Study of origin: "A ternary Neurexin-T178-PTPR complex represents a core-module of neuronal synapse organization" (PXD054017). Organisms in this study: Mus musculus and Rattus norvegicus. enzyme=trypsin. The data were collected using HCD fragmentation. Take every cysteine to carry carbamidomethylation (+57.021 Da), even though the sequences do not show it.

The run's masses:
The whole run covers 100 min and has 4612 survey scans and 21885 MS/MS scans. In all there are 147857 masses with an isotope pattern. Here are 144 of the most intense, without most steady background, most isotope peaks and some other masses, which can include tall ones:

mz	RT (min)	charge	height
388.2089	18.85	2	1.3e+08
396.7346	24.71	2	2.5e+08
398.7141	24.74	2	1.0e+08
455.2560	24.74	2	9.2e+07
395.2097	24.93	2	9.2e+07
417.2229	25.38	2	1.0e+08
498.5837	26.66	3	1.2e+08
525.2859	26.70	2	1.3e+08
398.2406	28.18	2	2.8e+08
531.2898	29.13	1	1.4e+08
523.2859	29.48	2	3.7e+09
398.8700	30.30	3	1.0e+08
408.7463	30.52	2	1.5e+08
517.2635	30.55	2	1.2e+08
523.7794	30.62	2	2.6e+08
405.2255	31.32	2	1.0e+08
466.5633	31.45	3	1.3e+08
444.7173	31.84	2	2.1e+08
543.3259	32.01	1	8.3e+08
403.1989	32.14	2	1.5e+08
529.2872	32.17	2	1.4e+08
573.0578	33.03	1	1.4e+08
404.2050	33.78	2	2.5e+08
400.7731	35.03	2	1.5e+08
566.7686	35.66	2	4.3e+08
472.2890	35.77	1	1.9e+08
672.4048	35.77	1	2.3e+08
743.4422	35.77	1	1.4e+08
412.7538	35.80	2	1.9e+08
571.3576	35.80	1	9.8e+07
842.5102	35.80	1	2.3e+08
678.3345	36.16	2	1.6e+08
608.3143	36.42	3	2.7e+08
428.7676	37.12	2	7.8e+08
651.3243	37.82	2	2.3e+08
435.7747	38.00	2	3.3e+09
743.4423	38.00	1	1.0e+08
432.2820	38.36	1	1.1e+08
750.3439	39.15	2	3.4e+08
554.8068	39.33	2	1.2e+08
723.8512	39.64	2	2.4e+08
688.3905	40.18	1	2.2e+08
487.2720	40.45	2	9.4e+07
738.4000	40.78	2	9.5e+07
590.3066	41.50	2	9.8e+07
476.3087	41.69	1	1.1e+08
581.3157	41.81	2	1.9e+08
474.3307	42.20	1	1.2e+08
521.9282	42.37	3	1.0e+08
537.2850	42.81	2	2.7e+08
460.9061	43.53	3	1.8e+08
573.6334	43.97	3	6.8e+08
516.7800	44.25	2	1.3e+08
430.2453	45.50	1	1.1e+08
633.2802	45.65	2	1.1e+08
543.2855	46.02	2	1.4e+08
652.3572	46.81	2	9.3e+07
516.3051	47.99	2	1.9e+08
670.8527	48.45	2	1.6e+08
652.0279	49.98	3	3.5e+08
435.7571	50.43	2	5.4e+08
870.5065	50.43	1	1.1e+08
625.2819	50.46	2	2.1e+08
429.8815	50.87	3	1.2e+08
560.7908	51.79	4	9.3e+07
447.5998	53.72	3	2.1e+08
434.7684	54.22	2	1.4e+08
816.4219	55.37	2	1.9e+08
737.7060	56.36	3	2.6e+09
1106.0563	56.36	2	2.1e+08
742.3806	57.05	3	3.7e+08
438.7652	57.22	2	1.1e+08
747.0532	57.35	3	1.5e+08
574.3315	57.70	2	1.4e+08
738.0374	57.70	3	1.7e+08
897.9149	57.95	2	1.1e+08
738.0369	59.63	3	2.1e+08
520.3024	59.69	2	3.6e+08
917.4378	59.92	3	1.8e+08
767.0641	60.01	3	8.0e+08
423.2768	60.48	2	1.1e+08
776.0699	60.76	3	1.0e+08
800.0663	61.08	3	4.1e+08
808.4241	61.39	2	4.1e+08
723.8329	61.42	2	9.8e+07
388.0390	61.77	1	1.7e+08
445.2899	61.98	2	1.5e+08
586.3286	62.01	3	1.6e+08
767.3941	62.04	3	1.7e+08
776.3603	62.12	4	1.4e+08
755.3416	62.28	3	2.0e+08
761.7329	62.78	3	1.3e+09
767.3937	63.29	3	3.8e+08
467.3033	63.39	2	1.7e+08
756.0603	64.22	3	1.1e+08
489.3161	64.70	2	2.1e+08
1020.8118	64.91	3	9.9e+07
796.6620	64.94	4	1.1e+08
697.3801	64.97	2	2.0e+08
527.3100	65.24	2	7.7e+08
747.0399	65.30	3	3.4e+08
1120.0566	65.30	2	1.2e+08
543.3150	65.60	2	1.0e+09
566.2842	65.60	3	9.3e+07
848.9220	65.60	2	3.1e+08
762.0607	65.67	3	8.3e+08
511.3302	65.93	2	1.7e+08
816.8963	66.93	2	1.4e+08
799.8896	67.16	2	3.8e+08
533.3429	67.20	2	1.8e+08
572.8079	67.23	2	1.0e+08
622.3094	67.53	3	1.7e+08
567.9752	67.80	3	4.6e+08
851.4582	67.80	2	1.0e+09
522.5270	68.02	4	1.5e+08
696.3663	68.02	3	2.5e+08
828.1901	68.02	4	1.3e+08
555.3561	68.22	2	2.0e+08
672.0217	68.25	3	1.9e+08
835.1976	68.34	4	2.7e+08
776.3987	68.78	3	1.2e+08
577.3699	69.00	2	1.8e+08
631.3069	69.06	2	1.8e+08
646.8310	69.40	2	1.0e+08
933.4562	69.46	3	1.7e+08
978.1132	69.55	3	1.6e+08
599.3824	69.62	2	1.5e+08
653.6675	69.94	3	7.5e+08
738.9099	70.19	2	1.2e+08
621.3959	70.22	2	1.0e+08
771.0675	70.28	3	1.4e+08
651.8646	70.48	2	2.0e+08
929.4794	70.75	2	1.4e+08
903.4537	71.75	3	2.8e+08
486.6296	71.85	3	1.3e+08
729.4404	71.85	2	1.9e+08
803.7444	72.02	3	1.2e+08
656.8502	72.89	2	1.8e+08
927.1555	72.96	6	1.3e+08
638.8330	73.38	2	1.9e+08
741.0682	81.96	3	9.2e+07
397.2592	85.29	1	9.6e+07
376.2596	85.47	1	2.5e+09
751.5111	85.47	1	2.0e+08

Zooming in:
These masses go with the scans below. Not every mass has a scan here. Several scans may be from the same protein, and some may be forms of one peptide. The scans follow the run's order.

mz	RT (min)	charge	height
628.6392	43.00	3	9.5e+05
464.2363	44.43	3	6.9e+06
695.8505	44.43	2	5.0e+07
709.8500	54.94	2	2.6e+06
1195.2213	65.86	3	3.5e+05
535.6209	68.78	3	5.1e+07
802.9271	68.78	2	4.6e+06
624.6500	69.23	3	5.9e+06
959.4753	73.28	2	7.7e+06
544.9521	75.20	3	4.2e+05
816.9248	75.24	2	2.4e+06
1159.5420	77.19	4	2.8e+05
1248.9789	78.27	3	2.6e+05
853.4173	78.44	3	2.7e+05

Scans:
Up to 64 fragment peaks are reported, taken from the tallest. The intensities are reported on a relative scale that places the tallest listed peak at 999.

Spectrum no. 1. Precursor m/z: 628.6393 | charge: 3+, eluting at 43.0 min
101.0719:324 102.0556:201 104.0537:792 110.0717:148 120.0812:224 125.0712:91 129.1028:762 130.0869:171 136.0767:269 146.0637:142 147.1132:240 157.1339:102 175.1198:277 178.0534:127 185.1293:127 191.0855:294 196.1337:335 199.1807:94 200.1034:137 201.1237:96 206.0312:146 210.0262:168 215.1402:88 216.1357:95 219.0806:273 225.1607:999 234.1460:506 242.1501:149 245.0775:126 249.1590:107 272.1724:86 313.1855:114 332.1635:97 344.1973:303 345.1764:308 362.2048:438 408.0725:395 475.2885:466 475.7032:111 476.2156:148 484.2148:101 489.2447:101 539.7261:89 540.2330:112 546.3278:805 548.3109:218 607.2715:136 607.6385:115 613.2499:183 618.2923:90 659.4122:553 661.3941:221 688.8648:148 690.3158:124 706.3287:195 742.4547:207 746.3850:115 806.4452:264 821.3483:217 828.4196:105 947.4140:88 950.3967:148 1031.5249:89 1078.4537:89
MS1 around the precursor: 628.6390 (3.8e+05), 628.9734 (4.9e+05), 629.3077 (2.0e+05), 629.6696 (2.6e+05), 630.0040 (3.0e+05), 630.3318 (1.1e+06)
Best match: MSMKEVDEQM[Oxidation]LAIQSK
Estimated confidence: confident
Lower-ranked matches: nothing close
From: Tubulin beta-3 chain (Tubb3, Q9ERD7, Mus musculus)
Peak labels: 101.07: immonium Q | 102.06: immonium E | 104.05: immonium M | 129.10: y1-H2O | 130.09: y1-NH3 | 147.11: y1 | 157.13: int. LA-CO | 185.13: int. LA | 191.09: a2 | 216.14: y2-H2O | 219.08: b2 | 234.15: y2 | 242.15: int. IQ | 245.08: int. DE | 313.19: int. AIQ | 332.16: int. M[Oxidation]LA | 344.20: y3-H2O | 345.18: y3-NH3 | 362.20: y3 | 475.29: y4 | 475.70: b8++ | 476.22: int. SMKE | 539.73: b9++ | 540.23: b9++ isotope | 546.33: y5 | 613.25: b10++ | 659.41: y6 | 706.33: b6 | 806.45: y7 | 821.35: b7 | 950.40: b8 | 1078.45: b9

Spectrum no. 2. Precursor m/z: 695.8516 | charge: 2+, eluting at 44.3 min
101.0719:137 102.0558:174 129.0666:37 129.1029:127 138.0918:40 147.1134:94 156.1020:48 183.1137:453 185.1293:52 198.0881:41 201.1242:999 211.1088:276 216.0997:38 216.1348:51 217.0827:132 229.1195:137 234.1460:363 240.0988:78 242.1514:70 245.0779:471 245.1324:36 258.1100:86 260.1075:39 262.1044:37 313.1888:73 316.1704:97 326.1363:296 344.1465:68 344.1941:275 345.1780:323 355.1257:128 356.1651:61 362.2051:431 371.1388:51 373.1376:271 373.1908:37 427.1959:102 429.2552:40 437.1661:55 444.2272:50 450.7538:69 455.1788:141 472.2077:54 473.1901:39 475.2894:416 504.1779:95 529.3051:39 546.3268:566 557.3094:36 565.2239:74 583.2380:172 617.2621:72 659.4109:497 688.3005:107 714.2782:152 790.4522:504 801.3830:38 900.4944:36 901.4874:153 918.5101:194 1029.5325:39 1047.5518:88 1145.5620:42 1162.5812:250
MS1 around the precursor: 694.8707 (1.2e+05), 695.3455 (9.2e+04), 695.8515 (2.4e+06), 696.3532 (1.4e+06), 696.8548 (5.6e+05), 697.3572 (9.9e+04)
Against scan 1, this peptide measures about 493.21 Da lighter. The peaks in common include that scan's y1, y2, y3, y4, y5 and y6.
Best match: EVDEQMLAIQSK
Estimated confidence: confident
Lower-ranked matches: nothing close
From: Tubulin beta-3 chain (Tubb3, Q9ERD7, Mus musculus)
Peak labels: 101.07: immonium Q | 102.06: a1 | 129.10: y1-H2O | 147.11: y1 | 185.13: int. LA | 198.09: int. QS-H2O | 201.12: a2 | 211.11: b2-H2O | 216.10: int. QS | 216.13: y2-H2O | 217.08: int. DE-CO | 229.12: b2 | 234.15: y2 | 240.10: int. EQ-H2O | 242.15: int. IQ | 245.08: int. DE | 245.13: int. ML | 258.11: int. EQ | 260.11: int. QM | 313.19: int. AIQ | 316.17: int. MLA | 326.14: b3-H2O | 344.15: b3 | 344.19: y3-H2O | 345.18: y3-NH3 | 355.13: int. DEQ-H2O | 362.21: y3 | 373.14: int. DEQ | 373.19: int. QML | 429.26: int. MLAI | 444.23: int. QMLA | 450.75: y8-H2O++ | 455.18: b4-H2O | 472.21: int. VDEQ | 473.19: b4 | 475.29: y4 | 504.18: int. DEQM | 529.31: y5-NH3 | 546.33: y5 | 583.24: b5-H2O | 659.41: y6 | 714.28: b6-H2O | 790.45: y7 | 900.49: y8-H2O | 901.49: y8-NH3 | 918.51: y8 | 1047.55: y9 | 1145.56: y10-NH3 | 1162.58: y10

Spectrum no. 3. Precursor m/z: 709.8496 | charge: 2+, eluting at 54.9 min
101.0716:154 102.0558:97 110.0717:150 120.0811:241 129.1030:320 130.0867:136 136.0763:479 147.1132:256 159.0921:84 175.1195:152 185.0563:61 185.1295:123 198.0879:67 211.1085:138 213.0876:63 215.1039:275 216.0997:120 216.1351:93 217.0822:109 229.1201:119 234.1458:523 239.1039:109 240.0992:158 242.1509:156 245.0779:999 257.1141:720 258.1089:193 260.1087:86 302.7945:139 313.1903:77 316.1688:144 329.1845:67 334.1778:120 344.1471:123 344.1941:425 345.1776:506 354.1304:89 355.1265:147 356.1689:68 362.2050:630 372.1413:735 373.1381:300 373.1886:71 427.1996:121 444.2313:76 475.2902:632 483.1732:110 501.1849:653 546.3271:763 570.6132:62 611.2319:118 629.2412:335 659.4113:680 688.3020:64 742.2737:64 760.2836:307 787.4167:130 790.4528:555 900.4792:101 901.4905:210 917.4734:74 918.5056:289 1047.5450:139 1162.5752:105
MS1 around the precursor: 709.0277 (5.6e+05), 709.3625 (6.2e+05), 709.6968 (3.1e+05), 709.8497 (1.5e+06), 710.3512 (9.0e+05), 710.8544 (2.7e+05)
Against scan 2, this peptide measures about 28.00 Da heavier. Recurring here: scan 2's y3, y4, y5, y6, y7, y8, y9 and y10. Shifted by that mass: that scan's b2 to 257.11, b3 to 372.14, b4 to 501.18.
Best match: [Formyl]-EVDEQMLAIQSK
Estimated confidence: probable
Lower-ranked matches: nothing close
From: Tubulin beta-3 chain (Tubb3, Q9ERD7, Mus musculus)
Peak labels: 101.07: immonium Q | 102.06: immonium E | 129.10: y1-H2O | 130.09: y1-NH3 | 147.11: y1 | 185.13: int. LA | 198.09: int. QS-H2O | 215.10: int. VD | 216.10: int. QS | 216.14: y2-H2O | 217.08: int. DE-CO | 229.12: a2 | 234.15: y2 | 239.10: b2-H2O | 240.10: int. EQ-H2O | 242.15: int. IQ | 245.08: int. DE | 257.11: b2 | 258.11: int. EQ | 260.11: int. QM | 313.19: int. AIQ | 316.17: int. MLA | 329.18: int. IQS | 344.15: a3 | 344.19: y3-H2O | 345.18: y3-NH3 | 354.13: b3-H2O | 355.13: int. DEQ-H2O | 362.21: y3 | 372.14: b3 | 373.14: int. DEQ | 373.19: int. QML | 444.23: int. QMLA | 475.29: y4 | 483.17: b4-H2O | 501.18: b4 | 546.33: y5 | 611.23: b5-H2O | 629.24: b5 | 659.41: y6 | 742.27: b6-H2O | 760.28: b6 | 790.45: y7 | 901.49: y8-NH3 | 918.51: y8 | 1047.55: y9 | 1162.58: y10

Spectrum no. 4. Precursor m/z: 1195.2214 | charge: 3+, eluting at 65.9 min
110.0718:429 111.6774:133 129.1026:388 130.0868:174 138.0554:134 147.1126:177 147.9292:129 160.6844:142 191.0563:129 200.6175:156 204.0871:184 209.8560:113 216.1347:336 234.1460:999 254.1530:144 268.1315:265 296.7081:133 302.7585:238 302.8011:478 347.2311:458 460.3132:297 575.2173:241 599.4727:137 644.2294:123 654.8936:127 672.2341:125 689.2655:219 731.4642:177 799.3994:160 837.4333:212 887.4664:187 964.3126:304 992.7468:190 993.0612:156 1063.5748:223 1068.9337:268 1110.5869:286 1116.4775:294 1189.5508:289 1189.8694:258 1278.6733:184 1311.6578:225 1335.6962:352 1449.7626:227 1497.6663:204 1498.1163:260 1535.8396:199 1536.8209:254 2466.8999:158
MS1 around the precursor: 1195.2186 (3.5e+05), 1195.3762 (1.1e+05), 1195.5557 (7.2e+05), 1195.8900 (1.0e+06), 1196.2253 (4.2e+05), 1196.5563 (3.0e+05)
Best match: [Formyl]-KECENCDCLQGFQLTHSLGGGTGSGMGTLLISK
Estimated confidence: unlikely
Lower-ranked matches: K[Formyl]ECENCDCLQGFQLTHSLGGGTGSGMGTLLISK (unlikely)
Positional isomers that this scan does not fully resolve.
From: Tubulin beta-3 chain (Tubb3, Q9ERD7, Mus musculus), if the peptide is right
Peak labels, taking the likeliest candidate: 110.07: immonium H | 129.10: a1 | 130.09: y1-NH3 | 147.11: y1 | 216.13: y2-H2O | 234.15: y2 | 268.13: b2-H2O | 347.23: y3 | 460.31: y4 | 575.22: b4 | 672.23: b5-NH3 | 689.27: b5 | 731.46: y7 | 887.47: y19++ | 964.31: b7 | 1063.57: y11 | 1116.48: b18-NH3++ | 1189.55: prec-NH3+++ | 1278.67: y14 | 1335.70: y15 | 1535.84: y17

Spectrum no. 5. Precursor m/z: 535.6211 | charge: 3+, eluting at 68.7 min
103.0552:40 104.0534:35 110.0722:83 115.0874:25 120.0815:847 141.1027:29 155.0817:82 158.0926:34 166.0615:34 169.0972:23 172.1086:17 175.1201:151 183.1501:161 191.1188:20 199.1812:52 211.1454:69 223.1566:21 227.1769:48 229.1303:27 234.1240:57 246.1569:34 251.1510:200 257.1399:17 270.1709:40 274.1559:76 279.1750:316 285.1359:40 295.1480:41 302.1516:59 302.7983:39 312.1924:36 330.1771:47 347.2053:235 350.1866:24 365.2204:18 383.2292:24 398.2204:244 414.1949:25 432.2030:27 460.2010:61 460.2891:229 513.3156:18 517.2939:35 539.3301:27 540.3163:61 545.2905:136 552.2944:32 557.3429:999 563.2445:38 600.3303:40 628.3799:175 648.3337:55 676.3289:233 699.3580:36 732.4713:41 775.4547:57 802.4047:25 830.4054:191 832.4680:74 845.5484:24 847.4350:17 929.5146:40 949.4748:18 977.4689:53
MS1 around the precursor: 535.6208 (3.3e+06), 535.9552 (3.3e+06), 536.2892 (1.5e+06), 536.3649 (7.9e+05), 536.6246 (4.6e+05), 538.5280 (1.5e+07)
Best match: LHFFMPGFAPLTAR
Estimated confidence: confident
Lower-ranked matches: nothing close
From: Tubulin beta-3 chain (Tubb3, Q9ERD7, Mus musculus) (or a close relative)
Peak labels: 104.05: immonium M | 110.07: immonium H | 120.08: immonium F | 141.10: int. AP-CO | 155.08: int. PG | 158.09: y1-NH3 | 169.10: int. AP | 175.12: y1 | 183.15: int. PL-CO | 211.15: int. PL | 223.16: a2 | 229.13: y2-NH3 | 246.16: y2 | 251.15: b2 | 257.14: int. HF-CO | 270.17: y5-H2O++ | 279.18: y5++ | 285.14: int. HF | 295.15: int. FF | 302.15: int. PGF | 312.19: int. PLT | 330.18: y3-NH3 | 347.21: y3 | 383.23: int. APLT | 398.22: b3 | 432.20: int. HFF | 460.29: y4 | 517.29: a4 | 539.33: y5-H2O | 540.32: y5-NH3 | 545.29: b4 | 557.34: y5 | 563.24: int. HFFM | 628.38: y6 | 648.33: a5 | 676.33: b5 | 775.45: y7 | 802.40: a7 | 830.41: b7 | 832.47: y8 | 949.47: a8 | 977.47: b8

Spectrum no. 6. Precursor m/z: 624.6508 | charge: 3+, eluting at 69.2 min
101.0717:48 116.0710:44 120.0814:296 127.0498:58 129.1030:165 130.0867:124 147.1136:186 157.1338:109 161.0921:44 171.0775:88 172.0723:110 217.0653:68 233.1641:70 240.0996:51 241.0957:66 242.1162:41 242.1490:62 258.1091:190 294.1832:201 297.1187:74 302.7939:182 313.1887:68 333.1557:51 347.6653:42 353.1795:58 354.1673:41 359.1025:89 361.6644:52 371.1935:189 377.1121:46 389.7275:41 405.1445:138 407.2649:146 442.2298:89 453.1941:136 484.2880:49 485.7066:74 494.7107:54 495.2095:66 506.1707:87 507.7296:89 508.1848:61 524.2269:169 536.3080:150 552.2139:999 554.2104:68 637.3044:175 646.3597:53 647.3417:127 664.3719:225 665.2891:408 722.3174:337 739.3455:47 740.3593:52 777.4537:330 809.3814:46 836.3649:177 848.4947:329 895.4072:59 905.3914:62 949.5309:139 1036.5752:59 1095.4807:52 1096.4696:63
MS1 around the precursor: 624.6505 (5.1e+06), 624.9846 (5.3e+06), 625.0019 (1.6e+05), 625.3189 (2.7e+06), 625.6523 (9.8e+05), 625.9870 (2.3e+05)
Best match: M[Oxidation]S[Dehydrated]STFIGNSTAIQELFK
Estimated confidence: possible
Lower-ranked matches: M[Oxidation]SST[Dehydrated]FIGNSTAIQELFK (unlikely); M[Oxidation]SS[Dehydrated]TFIGNSTAIQELFK (unlikely)
Positional isomers that this scan does not fully resolve.
From: Tubulin beta-3 chain (Tubb3, Q9ERD7, Mus musculus)
Peak labels, taking the likeliest candidate: 101.07: immonium Q | 120.08: immonium F | 129.10: y1-H2O | 130.09: y1-NH3 | 147.11: y1 | 172.07: int. GN | 217.07: b2 | 240.10: b3-CH4SO | 242.15: int. IQ | 258.11: int. QE | 294.18: y2 | 313.19: int. AIQ | 371.19: int. IQE | 405.14: b4 | 407.26: y3 | 442.23: int. AIQE | 536.31: y4 | 552.21: b5 | 637.30: a6 | 646.36: y5-H2O | 647.34: y5-NH3 | 664.37: y5 | 665.29: b6 | 722.32: b7 | 777.45: y6 | 836.36: b8 | 848.49: y7 | 905.39: b9-H2O | 949.53: y8 | 1036.58: y9 | 1095.48: b11

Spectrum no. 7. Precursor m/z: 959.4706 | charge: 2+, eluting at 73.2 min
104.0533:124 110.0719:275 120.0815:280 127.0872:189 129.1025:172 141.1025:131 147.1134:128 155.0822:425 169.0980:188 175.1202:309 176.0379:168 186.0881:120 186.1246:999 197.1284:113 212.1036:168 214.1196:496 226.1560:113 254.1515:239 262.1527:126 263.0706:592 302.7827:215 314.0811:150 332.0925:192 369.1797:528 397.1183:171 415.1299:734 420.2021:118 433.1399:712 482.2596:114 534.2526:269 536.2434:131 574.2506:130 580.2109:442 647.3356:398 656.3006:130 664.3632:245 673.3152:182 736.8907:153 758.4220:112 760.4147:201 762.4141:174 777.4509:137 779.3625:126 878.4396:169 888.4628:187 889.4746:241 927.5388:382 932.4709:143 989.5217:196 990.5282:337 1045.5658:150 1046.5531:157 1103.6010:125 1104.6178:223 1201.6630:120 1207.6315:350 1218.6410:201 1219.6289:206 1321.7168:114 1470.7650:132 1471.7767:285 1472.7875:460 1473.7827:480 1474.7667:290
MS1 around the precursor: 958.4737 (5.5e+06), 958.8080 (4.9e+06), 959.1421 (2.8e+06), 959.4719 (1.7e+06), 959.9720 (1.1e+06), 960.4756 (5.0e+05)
Best match: [Formyl]-M[Oxidation]SSTFIGNSTAIQELFK
Estimated confidence: possible
Lower-ranked matches: nothing close
From: Tubulin beta-3 chain (Tubb3, Q9ERD7, Mus musculus), if the peptide is right
Peak labels: 104.05: immonium M | 120.08: immonium F | 129.10: y1-H2O | 147.11: y1 | 176.04: b1 | 263.07: b2 | 332.09: b3-H2O | 433.14: b4-H2O | 580.21: b5-H2O | 647.34: y5-NH3 | 664.36: y5 | 777.45: y6 | 1207.63: y11

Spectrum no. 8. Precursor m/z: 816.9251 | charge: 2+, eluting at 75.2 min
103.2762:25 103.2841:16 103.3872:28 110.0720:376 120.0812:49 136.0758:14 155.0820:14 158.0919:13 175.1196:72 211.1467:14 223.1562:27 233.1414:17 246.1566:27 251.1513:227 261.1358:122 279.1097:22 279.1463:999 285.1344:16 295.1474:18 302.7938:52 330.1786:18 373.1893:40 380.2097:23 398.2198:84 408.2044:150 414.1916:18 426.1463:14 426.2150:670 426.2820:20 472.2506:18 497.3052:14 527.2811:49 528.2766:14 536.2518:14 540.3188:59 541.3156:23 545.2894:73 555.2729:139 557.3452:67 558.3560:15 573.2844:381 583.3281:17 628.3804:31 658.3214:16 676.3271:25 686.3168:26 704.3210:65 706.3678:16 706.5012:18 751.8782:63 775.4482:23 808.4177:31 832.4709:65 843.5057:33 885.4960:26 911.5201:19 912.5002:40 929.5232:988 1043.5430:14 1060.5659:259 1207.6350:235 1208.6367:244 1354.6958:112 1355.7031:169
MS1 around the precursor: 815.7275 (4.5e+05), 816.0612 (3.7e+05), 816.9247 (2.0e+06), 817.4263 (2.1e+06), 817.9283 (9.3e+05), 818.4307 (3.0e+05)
Compared with scan 5, the neutral mass is about 27.99 Da heavier. Recurring here: that scan's y1, y2, y5, y6, y7 and y8. Shifted by that mass: that scan's b2 to 279.15, b3 to 426.22, b4 to 573.28, b5 to 704.32.
Best match: [Formyl]-LHFFMPGFAPLTAR
Estimated confidence: probable
Lower-ranked matches: nothing close
From: Tubulin beta-3 chain (Tubb3, Q9ERD7, Mus musculus) (or a close relative)
Peak labels: 110.07: immonium H | 120.08: immonium F | 155.08: int. PG | 158.09: y1-NH3 | 175.12: y1 | 211.15: int. PL | 246.16: y2 | 251.15: a2 | 261.14: b2-H2O | 279.15: b2 | 285.13: int. HF | 295.15: int. FF | 330.18: y3-NH3 | 373.19: int. PGFA | 398.22: a3 | 408.20: b3-H2O | 426.22: b3 | 540.32: y5-NH3 | 545.29: a4 | 555.27: b4-H2O | 557.35: y5 | 573.28: b4 | 583.33: int. PGFAPL | 628.38: y6 | 676.33: a5 | 686.32: b5-H2O | 704.32: b5 | 775.45: y7 | 808.42: prec-NH3++ | 832.47: y8 | 911.52: y9-H2O | 912.50: y9-NH3 | 929.52: y9 | 1043.54: y10-NH3 | 1060.57: y10 | 1207.64: y11 | 1208.64: y11 isotope | 1354.70: y12 | 1355.70: y12 isotope

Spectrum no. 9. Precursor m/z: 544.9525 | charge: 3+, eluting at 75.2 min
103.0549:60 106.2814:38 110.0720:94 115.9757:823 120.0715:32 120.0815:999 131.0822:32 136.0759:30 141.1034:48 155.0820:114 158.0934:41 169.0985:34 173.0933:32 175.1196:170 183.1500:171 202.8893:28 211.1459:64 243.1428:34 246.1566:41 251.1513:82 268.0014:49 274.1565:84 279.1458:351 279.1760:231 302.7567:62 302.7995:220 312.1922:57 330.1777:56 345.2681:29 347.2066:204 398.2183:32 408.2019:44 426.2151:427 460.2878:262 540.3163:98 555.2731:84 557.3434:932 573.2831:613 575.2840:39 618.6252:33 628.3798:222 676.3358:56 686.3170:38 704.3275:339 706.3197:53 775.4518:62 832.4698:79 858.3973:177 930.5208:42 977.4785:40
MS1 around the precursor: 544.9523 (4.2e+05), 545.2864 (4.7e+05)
Same neutral mass as scan 8, in a different charge state and at about the same time. The peaks in common include scan 8's b4, b5, y1, y2, y5, y6, y7 and y8.
Best match: [Formyl]-LHFFMPGFAPLTAR
Estimated confidence: probable
Lower-ranked matches: nothing close
From: Tubulin beta-3 chain (Tubb3, Q9ERD7, Mus musculus) (or a close relative)
Peak labels: 110.07: immonium H | 120.08: immonium F | 141.10: int. AP-CO | 155.08: int. PG | 158.09: y1-NH3 | 169.10: int. AP | 173.09: int. TA | 175.12: y1 | 183.15: int. PL-CO | 211.15: int. PL | 246.16: y2 | 251.15: a2 | 279.15: b2 | 279.18: y5++ | 312.19: int. PLT | 330.18: y3-NH3 | 347.21: y3 | 398.22: a3 | 408.20: b3-H2O | 426.22: b3 | 460.29: y4 | 540.32: y5-NH3 | 555.27: b4-H2O | 557.34: y5 | 573.28: b4 | 628.38: y6 | 686.32: b5-H2O | 704.33: b5 | 775.45: y7 | 832.47: y8 | 858.40: b7

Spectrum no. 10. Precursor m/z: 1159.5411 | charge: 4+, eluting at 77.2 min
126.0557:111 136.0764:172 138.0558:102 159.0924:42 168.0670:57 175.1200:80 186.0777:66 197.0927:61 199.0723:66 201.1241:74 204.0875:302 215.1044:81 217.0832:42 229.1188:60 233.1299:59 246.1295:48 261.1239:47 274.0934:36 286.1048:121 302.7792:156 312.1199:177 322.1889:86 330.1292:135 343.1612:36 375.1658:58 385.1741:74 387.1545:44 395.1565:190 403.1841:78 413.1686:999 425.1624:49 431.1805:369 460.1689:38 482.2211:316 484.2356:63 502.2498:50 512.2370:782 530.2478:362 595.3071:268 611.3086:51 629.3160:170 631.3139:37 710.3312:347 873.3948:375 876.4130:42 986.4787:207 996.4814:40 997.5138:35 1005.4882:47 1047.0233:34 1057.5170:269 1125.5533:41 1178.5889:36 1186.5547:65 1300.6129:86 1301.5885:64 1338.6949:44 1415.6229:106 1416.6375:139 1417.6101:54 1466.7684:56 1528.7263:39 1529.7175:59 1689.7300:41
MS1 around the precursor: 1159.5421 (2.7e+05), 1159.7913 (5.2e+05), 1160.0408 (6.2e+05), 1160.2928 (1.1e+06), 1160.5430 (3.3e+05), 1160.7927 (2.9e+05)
Best match: [Formyl]-VSDTVVEPYNATLSIHQLVENTDETYCIDNEALYDICFR
Estimated confidence: possible
Lower-ranked matches: nothing close
From: Tubulin beta-3 chain (Tubb3, Q9ERD7, Mus musculus), if the peptide is right
Peak labels: 136.08: immonium Y | 175.12: y1 | 197.09: b2-H2O | 199.07: int. DT-H2O | 201.12: int. TV | 215.10: b2 | 217.08: int. DT | 229.12: int. VE | 233.13: int. PY-CO | 261.12: int. PY | 312.12: b3-H2O | 322.19: y2 | 330.13: b3 | 343.16: int. VEN | 375.17: int. PYN | 403.18: a4 | 413.17: b4-H2O | 431.18: b4 | 460.17: int. ENTD | 482.22: y3 | 502.25: a5 | 512.24: b5-H2O | 530.25: b5 | 595.31: y4 | 611.31: b6-H2O | 629.32: b6 | 710.33: y5 | 873.39: y6 | 986.48: y7 | 1057.52: y8 | 1186.55: y9 | 1300.61: y10 | 1415.62: y11 | 1416.64: y11 isotope | 1528.73: y12 | 1529.72: y12 isotope

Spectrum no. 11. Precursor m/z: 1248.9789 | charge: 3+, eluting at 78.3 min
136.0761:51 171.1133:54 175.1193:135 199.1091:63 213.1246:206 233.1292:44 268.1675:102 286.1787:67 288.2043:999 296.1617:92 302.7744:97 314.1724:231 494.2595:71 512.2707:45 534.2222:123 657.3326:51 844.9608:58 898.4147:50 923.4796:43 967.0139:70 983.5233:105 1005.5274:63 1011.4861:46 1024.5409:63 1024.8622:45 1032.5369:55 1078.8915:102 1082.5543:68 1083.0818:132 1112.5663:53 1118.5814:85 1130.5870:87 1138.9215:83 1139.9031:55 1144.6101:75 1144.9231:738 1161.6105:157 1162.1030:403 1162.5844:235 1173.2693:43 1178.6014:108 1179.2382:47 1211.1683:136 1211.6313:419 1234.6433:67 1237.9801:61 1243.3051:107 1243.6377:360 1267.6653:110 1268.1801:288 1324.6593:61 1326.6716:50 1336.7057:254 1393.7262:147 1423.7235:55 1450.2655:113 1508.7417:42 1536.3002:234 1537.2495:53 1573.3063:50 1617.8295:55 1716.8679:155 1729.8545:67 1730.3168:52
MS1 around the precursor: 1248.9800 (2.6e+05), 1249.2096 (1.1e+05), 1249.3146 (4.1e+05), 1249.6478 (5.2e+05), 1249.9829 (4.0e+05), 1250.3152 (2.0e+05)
Best match: [Formyl]-LATPTYGDLNHLVSATMSGVTTSLRFPGQLNADLR
Estimated confidence: unlikely
Lower-ranked matches: nothing close
From: Tubulin beta-3 chain (Tubb3, Q9ERD7, Mus musculus), if the peptide is right
Peak labels: 136.08: immonium Y | 175.12: y1 | 213.12: b2 | 286.18: a3 | 288.20: y2 | 296.16: b3-H2O | 314.17: b3 | 494.26: b5-H2O | 512.27: b5 | 534.22: int. PTYGD | 657.33: b6-H2O | 844.96: y15++ | 983.52: y9 | 1082.55: y20++ | 1112.57: y10-H2O | 1130.59: y10 | 1161.61: y22++ | 1162.10: y22++ isotope | 1243.31: prec-NH3+++ | 1243.64: prec-NH3+++ isotope | 1267.67: y24++ | 1324.66: b12 | 1423.72: b13

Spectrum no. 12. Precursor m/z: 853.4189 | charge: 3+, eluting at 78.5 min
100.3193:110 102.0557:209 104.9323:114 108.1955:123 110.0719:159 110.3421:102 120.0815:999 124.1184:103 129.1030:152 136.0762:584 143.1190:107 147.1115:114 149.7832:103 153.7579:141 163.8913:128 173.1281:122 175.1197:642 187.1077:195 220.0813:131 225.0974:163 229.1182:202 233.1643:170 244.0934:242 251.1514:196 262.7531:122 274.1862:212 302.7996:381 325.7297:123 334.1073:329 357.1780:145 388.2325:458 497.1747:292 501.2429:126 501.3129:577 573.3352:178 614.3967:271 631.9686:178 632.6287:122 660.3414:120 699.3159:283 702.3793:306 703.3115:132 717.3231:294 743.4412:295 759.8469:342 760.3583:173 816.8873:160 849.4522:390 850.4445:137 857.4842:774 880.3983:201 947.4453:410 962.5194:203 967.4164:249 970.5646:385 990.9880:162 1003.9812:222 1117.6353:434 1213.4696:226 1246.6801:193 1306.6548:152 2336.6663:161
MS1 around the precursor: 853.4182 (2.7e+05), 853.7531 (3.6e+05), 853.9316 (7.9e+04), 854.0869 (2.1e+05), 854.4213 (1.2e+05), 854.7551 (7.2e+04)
Best match: SHDYTIYSMDVEFINEILNVR
Estimated confidence: confident
Lower-ranked matches: nothing close
From: Uncharacterized protein C6orf136 homolog (Q6MG12, Rattus norvegicus)
Peak labels: 102.06: immonium E | 110.07: immonium H | 120.08: immonium F | 136.08: immonium Y | 175.12: y1 | 225.10: b2 | 229.12: int. VE | 244.09: int. NE | 274.19: y2 | 334.11: int. SMD | 357.18: int. INE | 388.23: y3 | 501.31: y4 | 614.40: y5 | 699.32: b6-H2O | 717.32: b6 | 743.44: y6 | 857.48: y7 | 880.40: b7 | 967.42: b8 | 970.56: y8 | 1117.64: y9 | 1213.47: b10 | 1246.68: y10

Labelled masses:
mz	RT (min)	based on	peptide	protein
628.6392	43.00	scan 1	MSMKEVDEQM[Oxidation]LAIQSK	Tubb3
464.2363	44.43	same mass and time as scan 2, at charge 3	EVDEQMLAIQSK	Tubb3
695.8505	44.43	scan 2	EVDEQMLAIQSK	Tubb3
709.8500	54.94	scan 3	[Formyl]-EVDEQMLAIQSK	Tubb3
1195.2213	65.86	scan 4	[Formyl]-KECENCDCLQGFQLTHSLGGGTGSGMGTLLISK (only a guess)	Tubb3, if the peptide is right
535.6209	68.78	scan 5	LHFFMPGFAPLTAR	Tubb3 (or a close relative)
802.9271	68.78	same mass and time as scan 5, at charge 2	LHFFMPGFAPLTAR	Tubb3 (or a close relative)
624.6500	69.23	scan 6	M[Oxidation]S[Dehydrated]STFIGNSTAIQELFK (site uncertain)	Tubb3
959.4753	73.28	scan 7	[Formyl]-M[Oxidation]SSTFIGNSTAIQELFK (only a guess)	Tubb3, if the peptide is right
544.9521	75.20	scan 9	[Formyl]-LHFFMPGFAPLTAR	Tubb3 (or a close relative)
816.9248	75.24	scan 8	[Formyl]-LHFFMPGFAPLTAR	Tubb3 (or a close relative)
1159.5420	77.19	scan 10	[Formyl]-VSDTVVEPYNATLSIHQLVENTDETYCIDNEALYDICFR (only a guess)	Tubb3, if the peptide is right
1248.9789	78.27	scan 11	[Formyl]-LATPTYGDLNHLVSATMSGVTTSLRFPGQLNADLR (only a guess)	Tubb3, if the peptide is right
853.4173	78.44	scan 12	SHDYTIYSMDVEFINEILNVR	Uncharacterized protein C6orf136 homolog (Q6MG12)

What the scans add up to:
- Scans 1, 2, 3, 5, 6, 8 and 9: 4 peptides of Tubulin beta-3 chain (Tubb3, Q9ERD7, Mus musculus). These scans cover residues 263-276, 321-336 and 363-379 of its 450 residues. 1 of the peptides could also come from a close relative. Scans 4, 7, 10 and 11 may belong here too.